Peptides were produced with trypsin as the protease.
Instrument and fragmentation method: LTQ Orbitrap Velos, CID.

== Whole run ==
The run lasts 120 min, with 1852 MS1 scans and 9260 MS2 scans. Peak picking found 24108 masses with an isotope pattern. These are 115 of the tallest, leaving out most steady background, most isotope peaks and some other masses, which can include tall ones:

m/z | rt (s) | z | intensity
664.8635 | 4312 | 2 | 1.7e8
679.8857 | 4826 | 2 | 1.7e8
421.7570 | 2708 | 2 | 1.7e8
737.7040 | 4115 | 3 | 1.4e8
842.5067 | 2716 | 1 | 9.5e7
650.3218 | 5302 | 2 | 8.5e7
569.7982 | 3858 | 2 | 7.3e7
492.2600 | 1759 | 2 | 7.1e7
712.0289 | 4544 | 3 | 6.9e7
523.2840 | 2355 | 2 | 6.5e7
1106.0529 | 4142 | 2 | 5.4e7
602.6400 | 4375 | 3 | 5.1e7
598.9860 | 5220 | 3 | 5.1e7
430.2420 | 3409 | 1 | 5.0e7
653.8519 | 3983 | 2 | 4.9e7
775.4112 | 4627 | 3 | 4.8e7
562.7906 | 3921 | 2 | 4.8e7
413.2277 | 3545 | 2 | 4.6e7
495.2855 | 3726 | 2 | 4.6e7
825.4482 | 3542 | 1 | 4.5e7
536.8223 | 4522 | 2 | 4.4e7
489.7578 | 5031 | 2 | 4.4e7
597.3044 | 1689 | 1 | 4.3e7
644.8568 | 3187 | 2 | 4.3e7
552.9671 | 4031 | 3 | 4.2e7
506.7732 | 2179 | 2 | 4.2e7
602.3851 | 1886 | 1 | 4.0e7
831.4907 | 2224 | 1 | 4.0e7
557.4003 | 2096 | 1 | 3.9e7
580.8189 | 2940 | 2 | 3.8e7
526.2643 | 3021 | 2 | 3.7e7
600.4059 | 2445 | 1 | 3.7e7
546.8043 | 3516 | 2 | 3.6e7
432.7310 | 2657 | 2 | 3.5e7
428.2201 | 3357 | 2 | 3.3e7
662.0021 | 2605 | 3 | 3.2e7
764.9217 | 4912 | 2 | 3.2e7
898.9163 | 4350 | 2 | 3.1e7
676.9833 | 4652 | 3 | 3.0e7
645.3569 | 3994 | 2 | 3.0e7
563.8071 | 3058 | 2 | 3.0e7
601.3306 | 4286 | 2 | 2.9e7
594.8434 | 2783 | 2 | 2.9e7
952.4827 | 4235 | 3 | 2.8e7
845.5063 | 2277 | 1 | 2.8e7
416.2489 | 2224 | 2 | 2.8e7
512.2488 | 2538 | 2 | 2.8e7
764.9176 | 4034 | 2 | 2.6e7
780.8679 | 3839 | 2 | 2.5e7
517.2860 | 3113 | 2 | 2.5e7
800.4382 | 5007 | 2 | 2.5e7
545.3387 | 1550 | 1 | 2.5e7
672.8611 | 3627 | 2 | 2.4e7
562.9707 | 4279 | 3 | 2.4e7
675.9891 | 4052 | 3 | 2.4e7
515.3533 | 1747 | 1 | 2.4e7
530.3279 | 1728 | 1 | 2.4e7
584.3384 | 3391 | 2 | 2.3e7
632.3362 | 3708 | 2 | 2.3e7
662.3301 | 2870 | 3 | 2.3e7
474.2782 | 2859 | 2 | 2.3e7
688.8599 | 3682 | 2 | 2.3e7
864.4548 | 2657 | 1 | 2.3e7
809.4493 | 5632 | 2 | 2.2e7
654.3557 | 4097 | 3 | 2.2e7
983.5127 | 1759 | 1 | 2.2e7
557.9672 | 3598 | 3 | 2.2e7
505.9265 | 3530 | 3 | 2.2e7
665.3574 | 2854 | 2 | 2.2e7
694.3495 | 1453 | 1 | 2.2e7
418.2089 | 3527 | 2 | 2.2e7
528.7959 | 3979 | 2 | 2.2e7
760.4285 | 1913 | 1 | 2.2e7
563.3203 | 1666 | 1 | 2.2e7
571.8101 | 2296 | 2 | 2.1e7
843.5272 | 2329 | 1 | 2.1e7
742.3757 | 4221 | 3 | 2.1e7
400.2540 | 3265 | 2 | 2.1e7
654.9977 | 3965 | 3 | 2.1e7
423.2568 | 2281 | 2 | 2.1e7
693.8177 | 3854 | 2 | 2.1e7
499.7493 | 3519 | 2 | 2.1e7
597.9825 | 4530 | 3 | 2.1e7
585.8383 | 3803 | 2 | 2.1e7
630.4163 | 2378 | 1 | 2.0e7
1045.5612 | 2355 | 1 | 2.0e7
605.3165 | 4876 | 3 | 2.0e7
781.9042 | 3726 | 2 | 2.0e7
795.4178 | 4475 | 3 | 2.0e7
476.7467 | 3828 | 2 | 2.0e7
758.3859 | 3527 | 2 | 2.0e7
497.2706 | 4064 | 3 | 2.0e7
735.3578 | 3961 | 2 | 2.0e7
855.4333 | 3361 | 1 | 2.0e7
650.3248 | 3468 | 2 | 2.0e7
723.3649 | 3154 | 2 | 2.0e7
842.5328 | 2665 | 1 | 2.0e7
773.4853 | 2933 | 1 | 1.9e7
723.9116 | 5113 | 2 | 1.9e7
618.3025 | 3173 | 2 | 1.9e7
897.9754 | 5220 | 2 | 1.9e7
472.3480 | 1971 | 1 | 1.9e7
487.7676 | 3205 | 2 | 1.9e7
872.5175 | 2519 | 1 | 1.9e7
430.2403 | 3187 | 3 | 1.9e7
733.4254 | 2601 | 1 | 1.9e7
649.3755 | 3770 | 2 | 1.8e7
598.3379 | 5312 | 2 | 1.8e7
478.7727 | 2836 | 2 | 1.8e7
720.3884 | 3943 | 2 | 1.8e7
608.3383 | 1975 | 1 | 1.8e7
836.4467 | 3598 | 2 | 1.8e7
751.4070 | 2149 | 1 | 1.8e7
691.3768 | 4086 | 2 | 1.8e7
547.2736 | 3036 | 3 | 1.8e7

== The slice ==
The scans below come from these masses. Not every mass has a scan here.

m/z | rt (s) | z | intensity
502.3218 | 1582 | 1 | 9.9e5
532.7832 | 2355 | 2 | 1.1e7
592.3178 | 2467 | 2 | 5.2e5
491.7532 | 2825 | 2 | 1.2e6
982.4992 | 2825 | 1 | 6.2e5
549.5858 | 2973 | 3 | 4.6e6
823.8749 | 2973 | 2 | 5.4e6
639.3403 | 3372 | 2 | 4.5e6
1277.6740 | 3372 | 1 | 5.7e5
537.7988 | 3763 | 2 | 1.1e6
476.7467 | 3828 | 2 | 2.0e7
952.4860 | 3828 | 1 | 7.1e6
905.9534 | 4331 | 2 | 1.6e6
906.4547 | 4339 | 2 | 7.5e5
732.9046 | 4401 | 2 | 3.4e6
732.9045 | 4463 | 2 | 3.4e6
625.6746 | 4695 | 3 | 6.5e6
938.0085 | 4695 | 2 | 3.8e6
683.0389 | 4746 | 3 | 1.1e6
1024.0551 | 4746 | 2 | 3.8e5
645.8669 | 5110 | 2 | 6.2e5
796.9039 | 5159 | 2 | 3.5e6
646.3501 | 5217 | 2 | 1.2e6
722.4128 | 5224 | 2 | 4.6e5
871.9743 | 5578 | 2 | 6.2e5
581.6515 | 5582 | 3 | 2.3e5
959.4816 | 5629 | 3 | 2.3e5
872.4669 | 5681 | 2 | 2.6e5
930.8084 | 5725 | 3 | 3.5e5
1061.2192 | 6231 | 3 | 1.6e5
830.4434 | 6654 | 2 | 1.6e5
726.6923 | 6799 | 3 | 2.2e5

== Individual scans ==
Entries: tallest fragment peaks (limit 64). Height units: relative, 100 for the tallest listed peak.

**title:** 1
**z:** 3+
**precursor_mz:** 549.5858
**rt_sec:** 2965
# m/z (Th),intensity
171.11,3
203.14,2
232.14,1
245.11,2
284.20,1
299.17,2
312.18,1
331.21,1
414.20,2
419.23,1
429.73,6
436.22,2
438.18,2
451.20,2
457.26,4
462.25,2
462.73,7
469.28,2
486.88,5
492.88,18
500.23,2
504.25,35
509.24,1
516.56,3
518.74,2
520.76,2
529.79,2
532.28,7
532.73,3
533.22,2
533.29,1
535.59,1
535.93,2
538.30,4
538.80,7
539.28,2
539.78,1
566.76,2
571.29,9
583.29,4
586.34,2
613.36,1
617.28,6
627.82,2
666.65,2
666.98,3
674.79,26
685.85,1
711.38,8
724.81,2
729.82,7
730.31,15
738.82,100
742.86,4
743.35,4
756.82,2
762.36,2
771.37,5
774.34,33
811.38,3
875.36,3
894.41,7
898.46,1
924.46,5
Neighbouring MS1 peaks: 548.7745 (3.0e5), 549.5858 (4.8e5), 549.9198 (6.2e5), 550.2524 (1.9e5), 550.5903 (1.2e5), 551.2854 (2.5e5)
Shortlist:
1. VAQDTDRDYFMSAK (0.99)
Fragment matches:
y4: 436.22
y5: 583.29
y8²⁺: 509.24
y9²⁺: 566.76
y10²⁺: 617.28
y11²⁺: 674.79
y12²⁺: 738.82
y12³⁺: 492.88
y13²⁺: 774.34
y13³⁺: 516.56
b2: 171.11
b3: 299.17
b4: 414.20
b8²⁺: 451.20
b9²⁺: 532.73
y8-H2O²⁺: 500.23
y12-H2O²⁺: 729.82
y12-NH3²⁺: 730.31

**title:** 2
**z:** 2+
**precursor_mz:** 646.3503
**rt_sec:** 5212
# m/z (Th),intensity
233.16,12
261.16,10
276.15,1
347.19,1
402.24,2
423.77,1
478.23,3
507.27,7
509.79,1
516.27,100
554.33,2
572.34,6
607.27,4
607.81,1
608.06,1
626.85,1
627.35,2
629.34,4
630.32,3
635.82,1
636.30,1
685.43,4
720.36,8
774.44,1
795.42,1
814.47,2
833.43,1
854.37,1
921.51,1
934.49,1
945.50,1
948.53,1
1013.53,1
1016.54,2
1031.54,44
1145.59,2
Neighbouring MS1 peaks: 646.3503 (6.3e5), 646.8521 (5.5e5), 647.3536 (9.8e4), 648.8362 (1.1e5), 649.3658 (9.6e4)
Shortlist:
1. FLPTLLQ[+0.9840]MAQ[+0.9840]K (0.99)
Fragment matches:
y2: 276.15
y3: 347.19
y4: 478.23
y5: 607.27
y6: 720.36
y7: 833.43
y8: 934.49
y9: 1031.54
y9²⁺: 516.27
b2: 261.16
b5: 572.34
b6: 685.43
b7: 814.47
b8: 945.50
b9: 1016.54
b10: 1145.59
y9-H2O: 1013.53
y9-H2O²⁺: 507.27
b5-H2O: 554.33
a2: 233.16

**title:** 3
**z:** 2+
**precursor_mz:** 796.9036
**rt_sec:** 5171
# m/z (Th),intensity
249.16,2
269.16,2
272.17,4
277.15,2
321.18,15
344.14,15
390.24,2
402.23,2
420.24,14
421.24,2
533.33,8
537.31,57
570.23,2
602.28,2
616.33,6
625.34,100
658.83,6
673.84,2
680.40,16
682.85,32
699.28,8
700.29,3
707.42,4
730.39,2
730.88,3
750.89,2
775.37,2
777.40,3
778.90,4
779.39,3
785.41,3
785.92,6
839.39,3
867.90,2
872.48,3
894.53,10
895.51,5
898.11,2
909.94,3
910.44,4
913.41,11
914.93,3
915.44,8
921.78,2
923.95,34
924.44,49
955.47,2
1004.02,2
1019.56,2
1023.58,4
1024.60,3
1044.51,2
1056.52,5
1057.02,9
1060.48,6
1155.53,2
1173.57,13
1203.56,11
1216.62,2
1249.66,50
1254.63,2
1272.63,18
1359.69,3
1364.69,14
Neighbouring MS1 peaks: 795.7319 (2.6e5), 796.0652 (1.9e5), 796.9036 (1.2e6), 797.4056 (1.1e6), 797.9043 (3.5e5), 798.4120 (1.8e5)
Shortlist:
1. DLDPEETLFIVSSK (0.99)
Fragment matches:
y3: 321.18
y4: 420.24
y5: 533.33
y6: 680.40
y8: 894.53
y9: 1023.58
y11: 1249.66
y11²⁺: 625.34
y12: 1364.69
y12²⁺: 682.85
b3: 344.14
b5: 570.23
b6: 699.28
b8: 913.41
b9: 1060.48
b10: 1173.57
b11: 1272.63
y4-H2O: 402.23
y11-H2O²⁺: 616.33
y12-H2O²⁺: 673.84
y13-H2O²⁺: 730.39
y13-NH3²⁺: 730.88
b11-H2O: 1254.63

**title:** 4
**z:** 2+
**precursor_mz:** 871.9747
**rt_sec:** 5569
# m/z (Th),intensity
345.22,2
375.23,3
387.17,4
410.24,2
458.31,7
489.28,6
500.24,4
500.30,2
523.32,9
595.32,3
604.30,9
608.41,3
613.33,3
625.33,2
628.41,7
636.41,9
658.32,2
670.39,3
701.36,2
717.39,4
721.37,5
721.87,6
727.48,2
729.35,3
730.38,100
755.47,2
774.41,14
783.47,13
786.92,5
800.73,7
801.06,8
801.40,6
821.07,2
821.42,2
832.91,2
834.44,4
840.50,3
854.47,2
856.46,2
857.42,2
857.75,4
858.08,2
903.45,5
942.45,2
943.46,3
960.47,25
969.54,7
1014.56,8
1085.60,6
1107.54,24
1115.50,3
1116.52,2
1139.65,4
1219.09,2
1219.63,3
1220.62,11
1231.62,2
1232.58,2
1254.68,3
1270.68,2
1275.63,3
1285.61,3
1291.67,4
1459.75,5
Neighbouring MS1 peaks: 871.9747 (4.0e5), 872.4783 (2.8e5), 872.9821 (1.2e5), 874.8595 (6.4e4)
Shortlist:
1. LGIPAALFGEGLDNSIR (0.99)
Fragment matches:
y3: 375.23
y4: 489.28
y5: 604.30
y6: 717.39
y7: 774.41
y8: 903.45
y9: 960.47
y10: 1107.54
y11: 1220.62
y12: 1291.67
y14: 1459.75
y14²⁺: 730.38
y15²⁺: 786.92
b6: 523.32
b7: 636.41
b8: 783.47
b9: 840.50
b10: 969.54
b12: 1139.65
y14-H2O²⁺: 721.37
y14-NH3²⁺: 721.87
a7: 608.41

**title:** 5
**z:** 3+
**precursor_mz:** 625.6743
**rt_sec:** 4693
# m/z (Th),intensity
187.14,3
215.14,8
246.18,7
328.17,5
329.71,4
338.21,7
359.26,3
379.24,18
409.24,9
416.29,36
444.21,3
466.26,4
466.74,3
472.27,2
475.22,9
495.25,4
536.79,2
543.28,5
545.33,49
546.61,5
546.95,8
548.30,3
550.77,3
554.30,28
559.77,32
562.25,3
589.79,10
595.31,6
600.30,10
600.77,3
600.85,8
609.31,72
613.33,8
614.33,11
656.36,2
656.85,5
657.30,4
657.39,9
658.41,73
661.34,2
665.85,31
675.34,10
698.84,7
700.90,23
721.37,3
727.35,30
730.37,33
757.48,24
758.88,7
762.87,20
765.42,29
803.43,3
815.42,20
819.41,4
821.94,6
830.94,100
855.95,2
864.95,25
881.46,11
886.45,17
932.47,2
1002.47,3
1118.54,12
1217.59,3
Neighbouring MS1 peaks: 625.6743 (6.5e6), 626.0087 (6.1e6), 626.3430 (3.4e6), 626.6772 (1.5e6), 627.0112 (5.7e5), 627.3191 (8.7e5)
Shortlist:
1. LTMESLKEGEVLEGIVK (0.99)
Fragment matches:
y2: 246.18
y3: 359.26
y4: 416.29
y5: 545.33
y6: 658.41
y6²⁺: 329.71
y7: 757.48
y7²⁺: 379.24
y9²⁺: 472.27
y10²⁺: 536.79
y13²⁺: 700.90
y14²⁺: 765.42
y15²⁺: 830.94
y15³⁺: 554.30
y16²⁺: 881.46
b2: 215.14
b4: 475.22
b5: 562.25
b6: 675.34
b7: 803.43
b8: 932.47
b8²⁺: 466.74
b9²⁺: 495.25
b10: 1118.54
b10²⁺: 559.77
b11²⁺: 609.31
b12²⁺: 665.85
b13²⁺: 730.37
b14²⁺: 758.88
b15²⁺: 815.42
b16²⁺: 864.95
y15-H2O²⁺: 821.94
b3-H2O: 328.17
b10-H2O²⁺: 550.77
b11-H2O²⁺: 600.30
b12-H2O²⁺: 656.85
b13-H2O²⁺: 721.37
b16-H2O²⁺: 855.95
a2: 187.14
internal KEGE: 444.21

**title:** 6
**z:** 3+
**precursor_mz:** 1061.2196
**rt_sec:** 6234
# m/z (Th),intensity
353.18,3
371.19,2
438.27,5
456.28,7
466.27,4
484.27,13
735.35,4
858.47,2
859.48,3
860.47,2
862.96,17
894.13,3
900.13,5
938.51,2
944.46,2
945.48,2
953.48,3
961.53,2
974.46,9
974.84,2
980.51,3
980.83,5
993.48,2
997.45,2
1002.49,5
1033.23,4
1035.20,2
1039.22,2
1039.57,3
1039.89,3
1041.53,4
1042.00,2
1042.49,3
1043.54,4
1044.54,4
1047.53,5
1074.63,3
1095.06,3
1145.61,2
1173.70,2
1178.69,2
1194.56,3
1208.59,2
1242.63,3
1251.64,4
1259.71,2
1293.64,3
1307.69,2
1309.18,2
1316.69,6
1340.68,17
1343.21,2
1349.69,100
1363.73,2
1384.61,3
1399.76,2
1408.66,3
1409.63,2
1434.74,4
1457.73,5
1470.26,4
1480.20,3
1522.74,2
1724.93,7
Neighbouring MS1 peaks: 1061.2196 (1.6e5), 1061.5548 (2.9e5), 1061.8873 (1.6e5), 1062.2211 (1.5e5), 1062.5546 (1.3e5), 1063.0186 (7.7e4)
Shortlist: not identified

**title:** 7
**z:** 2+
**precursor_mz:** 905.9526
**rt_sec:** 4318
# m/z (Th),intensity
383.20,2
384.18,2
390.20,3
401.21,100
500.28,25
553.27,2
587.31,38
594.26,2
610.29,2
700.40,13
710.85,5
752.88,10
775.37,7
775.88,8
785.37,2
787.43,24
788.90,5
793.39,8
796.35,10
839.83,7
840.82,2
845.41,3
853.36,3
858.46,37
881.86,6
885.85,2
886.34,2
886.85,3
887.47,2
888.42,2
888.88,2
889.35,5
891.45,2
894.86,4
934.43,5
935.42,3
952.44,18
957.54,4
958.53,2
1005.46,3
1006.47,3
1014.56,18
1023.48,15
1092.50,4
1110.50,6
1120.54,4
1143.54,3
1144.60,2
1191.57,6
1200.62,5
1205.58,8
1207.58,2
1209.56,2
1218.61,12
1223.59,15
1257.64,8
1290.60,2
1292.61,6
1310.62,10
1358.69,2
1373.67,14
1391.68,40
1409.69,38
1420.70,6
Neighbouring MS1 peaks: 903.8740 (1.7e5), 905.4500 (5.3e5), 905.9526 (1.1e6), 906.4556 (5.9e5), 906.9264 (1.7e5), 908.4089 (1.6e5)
Shortlist:
1. IFEYGGEGVASLSVPER via the M+1 peak (0.99)
Fragment matches:
y3: 401.21
y4: 500.28
y5: 587.31
y6: 700.40
y7: 787.43
y8: 858.46
y9: 957.54
y10: 1014.56
y12: 1200.62
y13: 1257.64
y14: 1420.70
y14²⁺: 710.85
y15²⁺: 775.37
b3: 390.20
b4: 553.27
b5: 610.29
b7: 796.35
b8: 853.36
b9: 952.44
b10: 1023.48
b11: 1110.50
b12: 1223.59
b13: 1310.62
b14: 1409.69
y3-H2O: 383.20
y3-NH3: 384.18
b9-H2O: 934.43
b10-H2O: 1005.46
b11-H2O: 1092.50
b12-H2O: 1205.58
b13-H2O: 1292.61
b14-H2O: 1391.68
y15²⁺ M+1: 775.88
b10-H2O M+1: 1006.47

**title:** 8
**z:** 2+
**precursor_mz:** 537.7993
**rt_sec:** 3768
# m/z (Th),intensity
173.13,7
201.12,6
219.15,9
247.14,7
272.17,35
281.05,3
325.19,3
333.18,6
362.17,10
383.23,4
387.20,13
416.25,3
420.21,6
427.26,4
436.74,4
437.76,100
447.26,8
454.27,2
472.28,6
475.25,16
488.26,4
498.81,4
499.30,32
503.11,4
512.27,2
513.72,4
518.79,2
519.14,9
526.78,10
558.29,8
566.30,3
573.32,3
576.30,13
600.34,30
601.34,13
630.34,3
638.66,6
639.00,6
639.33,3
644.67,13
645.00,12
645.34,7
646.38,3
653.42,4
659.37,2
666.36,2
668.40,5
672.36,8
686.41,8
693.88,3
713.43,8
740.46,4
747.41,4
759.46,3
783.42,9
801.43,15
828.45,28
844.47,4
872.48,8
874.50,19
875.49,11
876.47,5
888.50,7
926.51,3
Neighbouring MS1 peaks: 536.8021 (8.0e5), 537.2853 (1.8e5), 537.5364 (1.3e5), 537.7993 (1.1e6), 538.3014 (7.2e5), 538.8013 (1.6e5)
Shortlist:
1. VFDITPINR (0.99)
Fragment matches:
y4: 499.30
y5: 600.34
y6: 713.43
y7: 828.45
y8²⁺: 488.26
b2: 247.14
b3: 362.17
b4: 475.25
b5: 576.30
b5-H2O: 558.29
a2: 219.15
a4: 447.26
internal PIN: 325.19

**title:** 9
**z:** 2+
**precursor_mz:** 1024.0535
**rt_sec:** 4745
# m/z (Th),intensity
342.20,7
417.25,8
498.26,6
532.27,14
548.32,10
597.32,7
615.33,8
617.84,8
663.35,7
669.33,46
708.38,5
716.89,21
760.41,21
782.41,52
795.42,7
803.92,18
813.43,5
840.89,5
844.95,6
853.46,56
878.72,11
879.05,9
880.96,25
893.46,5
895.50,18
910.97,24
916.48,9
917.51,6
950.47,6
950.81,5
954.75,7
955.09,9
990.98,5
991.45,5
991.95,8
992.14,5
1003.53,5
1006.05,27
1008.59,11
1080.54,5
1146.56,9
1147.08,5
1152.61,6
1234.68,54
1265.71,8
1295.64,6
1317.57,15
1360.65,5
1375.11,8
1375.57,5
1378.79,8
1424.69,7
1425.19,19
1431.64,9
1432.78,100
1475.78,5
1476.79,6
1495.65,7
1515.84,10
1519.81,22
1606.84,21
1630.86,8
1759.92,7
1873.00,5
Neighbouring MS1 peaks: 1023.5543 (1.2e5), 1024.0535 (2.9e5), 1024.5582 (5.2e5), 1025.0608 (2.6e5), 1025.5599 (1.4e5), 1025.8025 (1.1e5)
Shortlist:
1. LLDVSSPTPQ[+0.9840]LIIHN[+0.9840]EIR (0.95)
Fragment matches:
y3: 417.25
y4: 532.27
y5: 669.33
y6: 782.41
y7: 895.50
y8: 1008.59
y10: 1234.68
y10²⁺: 617.84
y12: 1432.78
y12²⁺: 716.89
y13: 1519.81
y13²⁺: 760.41
y14: 1606.84
y14²⁺: 803.92
y15²⁺: 853.46
y16²⁺: 910.97
b3: 342.20
b6: 615.33
b8: 813.43
b11: 1152.61
b12: 1265.71
b13: 1378.79
b14: 1515.84
b15: 1630.86
b16: 1759.92
b17: 1873.00
y12-NH3²⁺: 708.38
y15-NH3²⁺: 844.95
b6-H2O: 597.32
b8-H2O: 795.42

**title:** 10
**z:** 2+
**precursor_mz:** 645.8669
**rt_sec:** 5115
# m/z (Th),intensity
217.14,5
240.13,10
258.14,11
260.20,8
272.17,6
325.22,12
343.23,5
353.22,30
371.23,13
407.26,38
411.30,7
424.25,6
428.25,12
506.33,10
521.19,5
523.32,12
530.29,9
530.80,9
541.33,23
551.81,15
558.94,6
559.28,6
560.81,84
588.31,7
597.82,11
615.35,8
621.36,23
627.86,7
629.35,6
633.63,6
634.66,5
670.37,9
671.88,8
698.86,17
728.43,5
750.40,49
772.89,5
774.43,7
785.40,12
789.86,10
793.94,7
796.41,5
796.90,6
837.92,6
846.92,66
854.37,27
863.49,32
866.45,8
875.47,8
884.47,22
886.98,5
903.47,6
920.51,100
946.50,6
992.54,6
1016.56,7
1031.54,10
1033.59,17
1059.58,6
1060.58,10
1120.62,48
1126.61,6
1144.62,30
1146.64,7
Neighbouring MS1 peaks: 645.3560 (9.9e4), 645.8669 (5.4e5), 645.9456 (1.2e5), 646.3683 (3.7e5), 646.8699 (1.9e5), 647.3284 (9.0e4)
Shortlist:
1. AVSLGLEDVFIK (0.99)
Fragment matches:
y2: 260.20
y3: 407.26
y4: 506.33
y5: 621.36
y6: 750.40
y7: 863.49
y8: 920.51
y9: 1033.59
y10: 1120.62
y10²⁺: 560.81
b3: 258.14
b4: 371.23
b5: 428.25
b6: 541.33
b7: 670.37
b8: 785.40
b9: 884.47
b10: 1031.54
b11: 1144.62
y9-NH3: 1016.56
y10-H2O²⁺: 551.81
b3-H2O: 240.13
b4-H2O: 353.22
b6-H2O: 523.32
b9-H2O: 866.45
b11-H2O: 1126.61
a4: 343.23

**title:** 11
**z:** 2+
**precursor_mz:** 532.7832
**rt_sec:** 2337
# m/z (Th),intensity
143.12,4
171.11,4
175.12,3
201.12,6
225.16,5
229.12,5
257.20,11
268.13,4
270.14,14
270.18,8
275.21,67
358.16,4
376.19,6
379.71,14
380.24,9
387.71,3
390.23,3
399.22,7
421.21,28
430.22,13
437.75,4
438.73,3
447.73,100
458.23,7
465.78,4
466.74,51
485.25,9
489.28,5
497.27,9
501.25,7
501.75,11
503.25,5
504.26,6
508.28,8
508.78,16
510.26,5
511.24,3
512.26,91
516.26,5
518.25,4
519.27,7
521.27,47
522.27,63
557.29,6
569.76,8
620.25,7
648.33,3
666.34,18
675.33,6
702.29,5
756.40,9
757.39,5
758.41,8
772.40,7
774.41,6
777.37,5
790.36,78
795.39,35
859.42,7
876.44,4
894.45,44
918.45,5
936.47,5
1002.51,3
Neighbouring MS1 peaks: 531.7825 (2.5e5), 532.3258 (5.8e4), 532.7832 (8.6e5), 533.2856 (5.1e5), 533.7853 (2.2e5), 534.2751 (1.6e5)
Shortlist:
1. AVVEEFDKK (0.99)
Fragment matches:
y2: 275.21
y3: 390.23
y5: 666.34
y6: 795.39
y7: 894.45
y7²⁺: 447.73
y8²⁺: 497.27
b2: 171.11
b3: 270.18
b4: 399.22
b6: 675.33
b7: 790.36
b8: 918.45
y2-H2O: 257.20
y5-H2O: 648.33
y6-H2O: 777.37
y7-H2O: 876.44
y7-H2O²⁺: 438.73
a2: 143.12
internal VE-CO: 201.12
internal VE: 229.12
internal VEE: 358.16

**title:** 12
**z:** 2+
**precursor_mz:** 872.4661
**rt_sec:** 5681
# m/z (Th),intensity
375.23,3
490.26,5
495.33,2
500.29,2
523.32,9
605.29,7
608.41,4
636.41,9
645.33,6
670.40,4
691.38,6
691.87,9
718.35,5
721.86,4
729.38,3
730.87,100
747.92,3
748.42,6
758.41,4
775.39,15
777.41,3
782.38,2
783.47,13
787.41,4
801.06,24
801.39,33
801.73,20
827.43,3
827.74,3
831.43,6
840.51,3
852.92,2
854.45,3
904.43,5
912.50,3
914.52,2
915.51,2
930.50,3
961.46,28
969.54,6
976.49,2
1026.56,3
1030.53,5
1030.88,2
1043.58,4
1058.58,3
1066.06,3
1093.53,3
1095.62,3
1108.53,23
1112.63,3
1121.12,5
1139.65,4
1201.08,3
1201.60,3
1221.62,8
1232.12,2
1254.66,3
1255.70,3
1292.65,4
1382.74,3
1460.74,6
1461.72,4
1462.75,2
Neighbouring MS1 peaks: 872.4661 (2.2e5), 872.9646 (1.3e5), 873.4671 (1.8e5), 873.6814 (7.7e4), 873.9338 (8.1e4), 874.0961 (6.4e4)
Against scan 4, this peptide measures about 0.98 Da heavier. The peaks in common include scan 4's b6, b7, b8, b10, b12 and y3. Moved by the same mass: that scan's y4 to 490.26, y5 to 605.29, y7 to 775.39, y8 to 904.43, y9 to 961.46.
Shortlist:
1. LGIPAALFGEGLDN[+0.9840]SIR (0.98)
Fragment matches:
y3: 375.23
y4: 490.26
y5: 605.29
y7: 775.39
y8: 904.43
y9: 961.46
y10: 1108.53
y11: 1221.62
y12: 1292.65
y14: 1460.74
y14²⁺: 730.87
y15²⁺: 787.41
b6: 523.32
b7: 636.41
b8: 783.47
b10: 969.54
b11: 1026.56
b12: 1139.65
b13: 1254.66
y14-H2O²⁺: 721.86
a6: 495.33
a7: 608.41
internal PAALF: 500.29

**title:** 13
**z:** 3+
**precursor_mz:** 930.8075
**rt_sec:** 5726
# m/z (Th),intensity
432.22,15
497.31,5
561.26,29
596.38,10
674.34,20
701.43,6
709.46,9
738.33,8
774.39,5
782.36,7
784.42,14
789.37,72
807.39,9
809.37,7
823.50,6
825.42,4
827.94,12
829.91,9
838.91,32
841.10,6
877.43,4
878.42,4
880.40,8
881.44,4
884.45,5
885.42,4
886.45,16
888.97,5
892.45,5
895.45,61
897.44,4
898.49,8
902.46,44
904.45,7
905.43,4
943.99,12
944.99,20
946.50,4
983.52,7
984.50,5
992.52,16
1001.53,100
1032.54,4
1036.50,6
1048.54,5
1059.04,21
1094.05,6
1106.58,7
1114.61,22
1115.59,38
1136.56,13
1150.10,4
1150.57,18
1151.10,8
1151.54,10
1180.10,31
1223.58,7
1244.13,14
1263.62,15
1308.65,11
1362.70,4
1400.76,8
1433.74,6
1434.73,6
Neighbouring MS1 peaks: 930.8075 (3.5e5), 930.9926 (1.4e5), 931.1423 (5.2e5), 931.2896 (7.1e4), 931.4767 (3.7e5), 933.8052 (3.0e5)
Shortlist:
1. SSGPDHLLSLESPQDLIVLDLQ[+0.9840]QER (0.95)
Fragment matches:
y3: 432.22
y4: 561.26
y5: 674.34
y6: 789.37
y7: 902.46
y8: 1001.53
y9: 1114.61
y13²⁺: 784.42
y14²⁺: 827.94
y15²⁺: 892.45
y17²⁺: 992.52
b8: 807.39
b11: 1136.56
b12: 1223.58
b15²⁺: 782.36
b16²⁺: 838.91
b17²⁺: 895.45
b18²⁺: 944.99
b20²⁺: 1059.04
b21²⁺: 1115.59
b22²⁺: 1180.10
b23²⁺: 1244.13
b24²⁺: 1308.65
y7-H2O: 884.45
y7-NH3: 885.42
y8-H2O: 983.52
y8-NH3: 984.50
b16-H2O²⁺: 829.91
b17-H2O²⁺: 886.45
b21-H2O²⁺: 1106.58

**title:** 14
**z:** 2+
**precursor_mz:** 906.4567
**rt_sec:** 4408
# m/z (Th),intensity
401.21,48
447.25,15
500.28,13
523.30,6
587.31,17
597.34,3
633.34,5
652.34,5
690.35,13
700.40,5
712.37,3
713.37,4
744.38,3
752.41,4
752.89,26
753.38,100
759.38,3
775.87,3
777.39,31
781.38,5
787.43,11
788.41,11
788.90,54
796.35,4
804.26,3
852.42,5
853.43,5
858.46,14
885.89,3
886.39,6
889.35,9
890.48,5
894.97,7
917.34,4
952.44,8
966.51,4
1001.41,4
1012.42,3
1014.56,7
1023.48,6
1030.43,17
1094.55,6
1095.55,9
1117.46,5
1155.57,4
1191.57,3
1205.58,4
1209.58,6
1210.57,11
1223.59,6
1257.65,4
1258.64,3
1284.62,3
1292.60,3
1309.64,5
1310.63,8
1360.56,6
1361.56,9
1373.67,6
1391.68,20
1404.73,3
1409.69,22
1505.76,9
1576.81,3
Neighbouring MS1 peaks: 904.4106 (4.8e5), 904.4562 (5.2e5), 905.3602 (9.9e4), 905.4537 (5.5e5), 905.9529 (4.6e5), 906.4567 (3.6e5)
Shortlist:
1. IFEYGGEGVASLSVPER via the M+2 peak (0.99)
Fragment matches:
y3: 401.21
y4: 500.28
y5: 587.31
y6: 700.40
y7: 787.43
y8: 858.46
y10: 1014.56
y13: 1257.65
b7: 796.35
b9: 952.44
b10: 1023.48
b12: 1223.59
b13: 1310.63
b14: 1409.69
b12-H2O: 1205.58
b13-H2O: 1292.60
b14-H2O: 1391.68

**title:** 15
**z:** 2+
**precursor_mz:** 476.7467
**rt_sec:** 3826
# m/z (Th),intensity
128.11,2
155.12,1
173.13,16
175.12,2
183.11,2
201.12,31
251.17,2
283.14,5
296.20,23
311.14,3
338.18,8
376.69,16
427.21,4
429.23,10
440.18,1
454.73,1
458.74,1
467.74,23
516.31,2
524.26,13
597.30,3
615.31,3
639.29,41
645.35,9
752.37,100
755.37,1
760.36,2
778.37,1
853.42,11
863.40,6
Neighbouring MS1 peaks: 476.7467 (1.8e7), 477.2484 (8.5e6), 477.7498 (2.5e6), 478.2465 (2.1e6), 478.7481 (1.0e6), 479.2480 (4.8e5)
Shortlist:
1. VTIDWYR (0.99)
Fragment matches:
y1: 175.12
y2: 338.18
y3: 524.26
y4: 639.29
y5: 752.37
y5²⁺: 376.69
y6: 853.42
y6²⁺: 427.21
b2: 201.12
b4: 429.23
b5: 615.31
b6: 778.37
b2-H2O: 183.11
b3-H2O: 296.20
b5-H2O: 597.30
b6-H2O: 760.36
a2: 173.13
prec-H2O²⁺: 467.74

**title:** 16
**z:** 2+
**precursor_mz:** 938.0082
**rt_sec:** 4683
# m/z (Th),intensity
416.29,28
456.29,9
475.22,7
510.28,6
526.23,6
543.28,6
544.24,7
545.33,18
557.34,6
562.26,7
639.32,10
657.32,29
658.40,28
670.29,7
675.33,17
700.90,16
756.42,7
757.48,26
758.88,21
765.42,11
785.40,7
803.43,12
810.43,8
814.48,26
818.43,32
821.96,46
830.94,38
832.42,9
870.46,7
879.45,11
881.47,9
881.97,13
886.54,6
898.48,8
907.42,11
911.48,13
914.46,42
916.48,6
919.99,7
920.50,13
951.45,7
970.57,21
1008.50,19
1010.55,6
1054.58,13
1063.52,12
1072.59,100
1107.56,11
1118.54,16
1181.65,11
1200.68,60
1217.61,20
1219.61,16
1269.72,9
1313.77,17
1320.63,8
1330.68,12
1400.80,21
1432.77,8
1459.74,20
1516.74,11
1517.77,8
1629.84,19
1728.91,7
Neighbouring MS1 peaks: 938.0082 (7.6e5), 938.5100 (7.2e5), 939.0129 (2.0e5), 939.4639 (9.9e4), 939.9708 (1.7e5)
The same neutral mass as scan 5, in a different charge state and at about the same time. Shared peaks include that scan's y4, y5, y6, y7, y13²⁺, y14²⁺, y15²⁺ and y16²⁺.
Shortlist:
1. LTMESLKEGEVLEGIVK (0.99)
Fragment matches:
y4: 416.29
y5: 545.33
y6: 658.40
y7: 757.48
y8: 886.54
y10: 1072.59
y11: 1200.68
y12: 1313.77
y13: 1400.80
y13²⁺: 700.90
y14²⁺: 765.42
y15²⁺: 830.94
y16²⁺: 881.47
b4: 475.22
b5: 562.26
b6: 675.33
b7: 803.43
b10: 1118.54
b11: 1217.61
b12: 1330.68
b13: 1459.74
b14: 1516.74
b14²⁺: 758.88
b15: 1629.84
b16: 1728.91
y10-H2O: 1054.58
y14-H2O²⁺: 756.42
b5-H2O: 544.24
b6-H2O: 657.32
b8-H2O: 914.46
y16²⁺ M+1: 881.97

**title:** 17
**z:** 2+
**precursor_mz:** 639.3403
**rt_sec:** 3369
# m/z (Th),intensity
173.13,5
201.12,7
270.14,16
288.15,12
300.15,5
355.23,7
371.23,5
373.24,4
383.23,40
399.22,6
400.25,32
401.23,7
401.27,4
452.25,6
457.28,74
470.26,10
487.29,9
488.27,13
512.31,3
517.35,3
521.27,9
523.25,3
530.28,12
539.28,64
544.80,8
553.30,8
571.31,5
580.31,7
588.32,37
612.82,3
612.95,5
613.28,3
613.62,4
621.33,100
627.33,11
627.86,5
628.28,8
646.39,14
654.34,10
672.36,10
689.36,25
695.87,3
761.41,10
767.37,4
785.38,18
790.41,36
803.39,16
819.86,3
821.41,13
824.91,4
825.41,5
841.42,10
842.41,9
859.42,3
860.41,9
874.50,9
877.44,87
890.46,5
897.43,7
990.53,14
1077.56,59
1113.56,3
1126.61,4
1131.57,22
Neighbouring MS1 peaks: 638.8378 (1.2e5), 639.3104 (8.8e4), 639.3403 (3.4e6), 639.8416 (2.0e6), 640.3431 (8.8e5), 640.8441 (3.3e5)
Shortlist:
1. SISISTTMGPGVK (0.99)
Fragment matches:
y4: 400.25
y5: 457.28
y6: 588.32
y7: 689.36
y8: 790.41
y9: 877.44
y10: 990.53
y11: 1077.56
y11²⁺: 539.28
b2: 201.12
b3: 288.15
b5: 488.27
b8: 821.41
b12: 1131.57
y9-H2O: 859.42
y11-H2O²⁺: 530.28
b3-H2O: 270.14
b4-H2O: 383.23
b5-H2O: 470.26
b6-H2O: 571.31
b7-H2O: 672.36
b8-H2O: 803.39
b9-H2O: 860.41
b12-H2O: 1113.56
a2: 173.13

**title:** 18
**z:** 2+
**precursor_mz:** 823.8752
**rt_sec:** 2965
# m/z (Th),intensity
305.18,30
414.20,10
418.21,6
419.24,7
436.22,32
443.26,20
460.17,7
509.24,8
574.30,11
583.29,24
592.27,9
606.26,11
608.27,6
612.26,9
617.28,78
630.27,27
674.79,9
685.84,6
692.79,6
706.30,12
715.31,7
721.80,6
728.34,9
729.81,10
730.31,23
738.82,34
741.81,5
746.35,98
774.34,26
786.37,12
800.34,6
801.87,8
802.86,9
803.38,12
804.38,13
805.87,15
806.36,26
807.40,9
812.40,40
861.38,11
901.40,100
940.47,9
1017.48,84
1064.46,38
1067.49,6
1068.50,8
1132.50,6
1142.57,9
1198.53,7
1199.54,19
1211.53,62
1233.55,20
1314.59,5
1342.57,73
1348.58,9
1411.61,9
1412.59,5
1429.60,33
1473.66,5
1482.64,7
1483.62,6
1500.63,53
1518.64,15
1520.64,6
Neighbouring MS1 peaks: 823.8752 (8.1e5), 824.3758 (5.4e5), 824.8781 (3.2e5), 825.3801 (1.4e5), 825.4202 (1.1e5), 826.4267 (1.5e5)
The same neutral mass as scan 1, in a different charge state and at about the same time. The peaks in common include scan 1's b4, y4, y5, y8²⁺, y10²⁺, y11²⁺, y12²⁺ and y13²⁺.
Shortlist:
1. VAQDTDRDYFMSAK (0.99)
Fragment matches:
y3: 305.18
y4: 436.22
y5: 583.29
y6: 746.35
y7: 861.38
y8: 1017.48
y8²⁺: 509.24
y9: 1132.50
y10: 1233.55
y10²⁺: 617.28
y11: 1348.58
y11²⁺: 674.79
y12²⁺: 738.82
y13²⁺: 774.34
b4: 414.20
b6: 630.27
b7: 786.37
b8: 901.40
b9: 1064.46
b10: 1211.53
b10²⁺: 606.26
b11: 1342.57
b12: 1429.60
b12²⁺: 715.31
b13: 1500.63
y4-H2O: 418.21
y6-H2O: 728.34
y12-H2O²⁺: 729.81
y12-NH3²⁺: 730.31
b6-H2O: 612.26
b12-H2O²⁺: 706.30
b13-NH3: 1483.62
b13-H2O²⁺: 741.81
internal QDTD: 460.17

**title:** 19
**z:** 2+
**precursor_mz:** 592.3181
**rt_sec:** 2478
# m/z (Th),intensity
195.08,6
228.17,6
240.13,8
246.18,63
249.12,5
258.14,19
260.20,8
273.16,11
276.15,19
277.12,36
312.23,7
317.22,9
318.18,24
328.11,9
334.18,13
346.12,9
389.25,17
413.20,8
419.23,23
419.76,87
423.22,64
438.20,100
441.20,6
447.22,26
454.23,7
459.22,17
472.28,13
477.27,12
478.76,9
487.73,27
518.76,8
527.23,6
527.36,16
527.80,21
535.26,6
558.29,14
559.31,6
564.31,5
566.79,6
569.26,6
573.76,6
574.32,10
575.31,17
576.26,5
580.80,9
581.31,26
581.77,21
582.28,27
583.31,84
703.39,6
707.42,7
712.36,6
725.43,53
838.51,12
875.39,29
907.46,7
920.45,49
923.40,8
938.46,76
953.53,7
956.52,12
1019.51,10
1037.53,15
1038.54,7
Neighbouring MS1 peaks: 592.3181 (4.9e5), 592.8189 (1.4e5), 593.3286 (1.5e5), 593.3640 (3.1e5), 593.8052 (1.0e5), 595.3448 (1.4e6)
Shortlist:
1. ETDLPRPEVK (0.98)
Fragment matches:
y2: 246.18
y4: 472.28
y6: 725.43
y7: 838.51
y7²⁺: 419.76
y8: 953.53
y8²⁺: 477.27
y9²⁺: 527.80
b3: 346.12
b6: 712.36
b8: 938.46
b9: 1037.53
y2-H2O: 228.17
y6-H2O: 707.42
b3-H2O: 328.11
b4-H2O: 441.20
b8-H2O: 920.45
b9-H2O: 1019.51
prec-H2O²⁺: 583.31

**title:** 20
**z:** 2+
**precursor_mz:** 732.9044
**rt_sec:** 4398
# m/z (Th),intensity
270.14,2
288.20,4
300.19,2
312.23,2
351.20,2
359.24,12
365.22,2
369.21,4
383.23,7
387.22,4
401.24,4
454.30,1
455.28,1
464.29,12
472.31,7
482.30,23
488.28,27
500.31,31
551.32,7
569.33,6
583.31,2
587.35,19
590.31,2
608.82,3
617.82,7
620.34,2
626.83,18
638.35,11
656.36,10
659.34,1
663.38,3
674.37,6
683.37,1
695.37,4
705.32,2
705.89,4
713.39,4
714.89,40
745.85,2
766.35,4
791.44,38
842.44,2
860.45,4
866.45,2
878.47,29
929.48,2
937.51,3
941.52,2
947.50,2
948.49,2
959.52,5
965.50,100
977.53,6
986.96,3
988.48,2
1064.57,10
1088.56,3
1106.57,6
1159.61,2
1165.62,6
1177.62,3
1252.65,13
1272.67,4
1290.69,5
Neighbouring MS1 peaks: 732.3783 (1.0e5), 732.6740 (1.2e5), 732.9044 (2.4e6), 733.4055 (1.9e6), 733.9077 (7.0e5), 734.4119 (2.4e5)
Shortlist:
1. VLSTVSSGFVEALR (0.99)
Fragment matches:
y2: 288.20
y3: 359.24
y4: 488.28
y7: 791.44
y9: 965.50
y10: 1064.57
y11: 1165.62
y11²⁺: 583.31
y12: 1252.65
y12²⁺: 626.83
y13²⁺: 683.37
b3: 300.19
b4: 401.24
b5: 500.31
b7: 674.37
b10: 977.53
b11: 1106.57
b12: 1177.62
b13: 1290.69
y9-H2O: 947.50
y12-H2O²⁺: 617.82
b4-H2O: 383.23
b5-H2O: 482.30
b6-H2O: 569.33
b7-H2O: 656.36
b8-H2O: 713.39
b9-H2O: 860.45
b10-H2O: 959.52
b11-H2O: 1088.56
b12-H2O: 1159.61
b13-H2O: 1272.67
a5: 472.31

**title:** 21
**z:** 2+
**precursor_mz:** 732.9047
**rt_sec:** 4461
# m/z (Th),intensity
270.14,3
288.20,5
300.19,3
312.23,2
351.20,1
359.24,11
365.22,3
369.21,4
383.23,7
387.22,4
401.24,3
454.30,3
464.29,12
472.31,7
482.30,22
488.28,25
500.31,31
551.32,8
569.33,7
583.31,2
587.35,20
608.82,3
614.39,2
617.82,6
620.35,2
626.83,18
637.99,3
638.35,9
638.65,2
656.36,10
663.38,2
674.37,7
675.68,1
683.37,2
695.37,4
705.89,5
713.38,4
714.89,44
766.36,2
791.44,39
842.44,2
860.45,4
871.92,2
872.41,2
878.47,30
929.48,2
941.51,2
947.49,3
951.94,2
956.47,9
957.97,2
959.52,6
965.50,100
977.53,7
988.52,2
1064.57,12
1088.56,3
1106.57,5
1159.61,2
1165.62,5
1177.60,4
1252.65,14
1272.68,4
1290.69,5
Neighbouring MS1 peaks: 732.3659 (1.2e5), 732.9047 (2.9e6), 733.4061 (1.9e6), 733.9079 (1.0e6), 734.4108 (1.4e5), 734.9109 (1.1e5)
Same precursor as scan 20. Recurring here: scan 20's y7, y9, y10, y11, y11²⁺, y12, y12²⁺ and y13²⁺.
Shortlist:
1. VLSTVSSGFVEALR (0.99)
Fragment matches:
y2: 288.20
y3: 359.24
y4: 488.28
y7: 791.44
y9: 965.50
y10: 1064.57
y11: 1165.62
y11²⁺: 583.31
y12: 1252.65
y12²⁺: 626.83
y13²⁺: 683.37
b3: 300.19
b4: 401.24
b5: 500.31
b7: 674.37
b10: 977.53
b11: 1106.57
b12: 1177.60
b13: 1290.69
y9-H2O: 947.49
y12-H2O²⁺: 617.82
b4-H2O: 383.23
b5-H2O: 482.30
b6-H2O: 569.33
b7-H2O: 656.36
b8-H2O: 713.38
b9-H2O: 860.45
b10-H2O: 959.52
b11-H2O: 1088.56
b12-H2O: 1159.61
b13-H2O: 1272.68
a5: 472.31

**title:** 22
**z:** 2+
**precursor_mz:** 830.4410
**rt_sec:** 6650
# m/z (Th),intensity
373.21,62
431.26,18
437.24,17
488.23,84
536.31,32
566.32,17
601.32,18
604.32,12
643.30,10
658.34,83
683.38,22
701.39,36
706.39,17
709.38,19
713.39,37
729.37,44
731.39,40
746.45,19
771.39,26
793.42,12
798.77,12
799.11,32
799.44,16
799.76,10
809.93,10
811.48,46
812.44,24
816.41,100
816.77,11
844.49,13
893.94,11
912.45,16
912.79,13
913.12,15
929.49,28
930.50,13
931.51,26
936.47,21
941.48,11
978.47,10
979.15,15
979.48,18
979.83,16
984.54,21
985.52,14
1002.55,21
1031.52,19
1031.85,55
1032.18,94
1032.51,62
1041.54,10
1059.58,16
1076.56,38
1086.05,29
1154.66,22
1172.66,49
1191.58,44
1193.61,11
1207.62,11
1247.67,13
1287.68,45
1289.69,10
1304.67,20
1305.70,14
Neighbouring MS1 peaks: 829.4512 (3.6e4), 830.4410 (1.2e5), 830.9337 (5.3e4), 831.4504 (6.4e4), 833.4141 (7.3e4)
Shortlist:
1. ELLLDFLSAGLDPEK (0.99)
Fragment matches:
y3: 373.21
y4: 488.23
y5: 601.32
y6: 658.34
y7: 729.37
y8: 816.41
y9: 929.49
y10: 1076.56
y11: 1191.58
y12: 1304.67
y13²⁺: 709.38
b6: 731.39
b7: 844.49
b8: 931.51
b9: 1002.55
b10: 1059.58
b11: 1172.66
b12: 1287.68
b5-H2O: 566.32
b6-H2O: 713.39
b9-H2O: 984.54

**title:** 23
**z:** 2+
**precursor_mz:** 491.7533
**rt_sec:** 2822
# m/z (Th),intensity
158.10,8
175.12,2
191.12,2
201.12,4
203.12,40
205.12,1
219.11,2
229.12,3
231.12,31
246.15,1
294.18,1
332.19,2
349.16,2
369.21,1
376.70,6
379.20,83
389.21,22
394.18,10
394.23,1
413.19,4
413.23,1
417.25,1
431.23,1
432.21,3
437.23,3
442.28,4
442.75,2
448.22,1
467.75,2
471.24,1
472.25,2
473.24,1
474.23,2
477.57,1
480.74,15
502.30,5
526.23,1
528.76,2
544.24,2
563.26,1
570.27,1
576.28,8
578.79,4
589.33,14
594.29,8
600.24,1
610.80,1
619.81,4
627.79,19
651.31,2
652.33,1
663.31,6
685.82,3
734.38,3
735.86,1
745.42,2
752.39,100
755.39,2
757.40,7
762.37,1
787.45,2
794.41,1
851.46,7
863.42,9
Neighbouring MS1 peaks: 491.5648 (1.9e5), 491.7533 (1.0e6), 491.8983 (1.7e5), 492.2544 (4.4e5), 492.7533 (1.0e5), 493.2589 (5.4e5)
Shortlist:
1. MVYSLGNAK (0.99)
Fragment matches:
y3: 332.19
y4: 389.21
y5: 502.30
y6: 589.33
y7: 752.39
y7²⁺: 376.70
y8: 851.46
b2: 231.12
b3: 394.18
b5: 594.29
b6: 651.31
y2-NH3: 201.12
y7-H2O: 734.38
b5-H2O: 576.28
a2: 203.12

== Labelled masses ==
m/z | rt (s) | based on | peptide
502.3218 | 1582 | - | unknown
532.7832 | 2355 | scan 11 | AVVEEFDKK
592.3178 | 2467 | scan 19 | ETDLPRPEVK
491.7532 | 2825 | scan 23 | MVYSLGNAK
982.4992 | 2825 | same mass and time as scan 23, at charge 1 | MVYSLGNAK
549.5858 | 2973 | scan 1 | VAQDTDRDYFMSAK
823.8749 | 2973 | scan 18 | VAQDTDRDYFMSAK
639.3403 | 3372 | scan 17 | SISISTTMGPGVK
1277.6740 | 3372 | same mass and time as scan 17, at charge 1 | SISISTTMGPGVK
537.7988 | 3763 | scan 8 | VFDITPINR
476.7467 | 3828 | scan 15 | VTIDWYR
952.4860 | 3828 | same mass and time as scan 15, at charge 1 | VTIDWYR
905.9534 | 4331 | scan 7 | IFEYGGEGVASLSVPER via the M+1 peak
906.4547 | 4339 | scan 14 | IFEYGGEGVASLSVPER via the M+2 peak
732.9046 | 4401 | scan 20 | VLSTVSSGFVEALR
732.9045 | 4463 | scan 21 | VLSTVSSGFVEALR
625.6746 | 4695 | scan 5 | LTMESLKEGEVLEGIVK
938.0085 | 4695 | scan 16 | LTMESLKEGEVLEGIVK
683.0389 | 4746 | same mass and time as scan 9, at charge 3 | LLDVSSPTPQ[+0.9840]LIIHN[+0.9840]EIR
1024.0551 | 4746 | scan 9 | LLDVSSPTPQ[+0.9840]LIIHN[+0.9840]EIR
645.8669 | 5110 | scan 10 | AVSLGLEDVFIK
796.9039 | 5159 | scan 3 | DLDPEETLFIVSSK
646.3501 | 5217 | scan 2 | FLPTLLQ[+0.9840]MAQ[+0.9840]K
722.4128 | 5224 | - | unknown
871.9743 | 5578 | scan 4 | LGIPAALFGEGLDNSIR
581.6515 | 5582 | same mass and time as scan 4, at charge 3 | LGIPAALFGEGLDNSIR
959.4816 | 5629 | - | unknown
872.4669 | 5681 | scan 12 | LGIPAALFGEGLDN[+0.9840]SIR
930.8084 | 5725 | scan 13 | SSGPDHLLSLESPQDLIVLDLQ[+0.9840]QER
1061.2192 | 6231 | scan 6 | unknown
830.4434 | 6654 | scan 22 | ELLLDFLSAGLDPEK
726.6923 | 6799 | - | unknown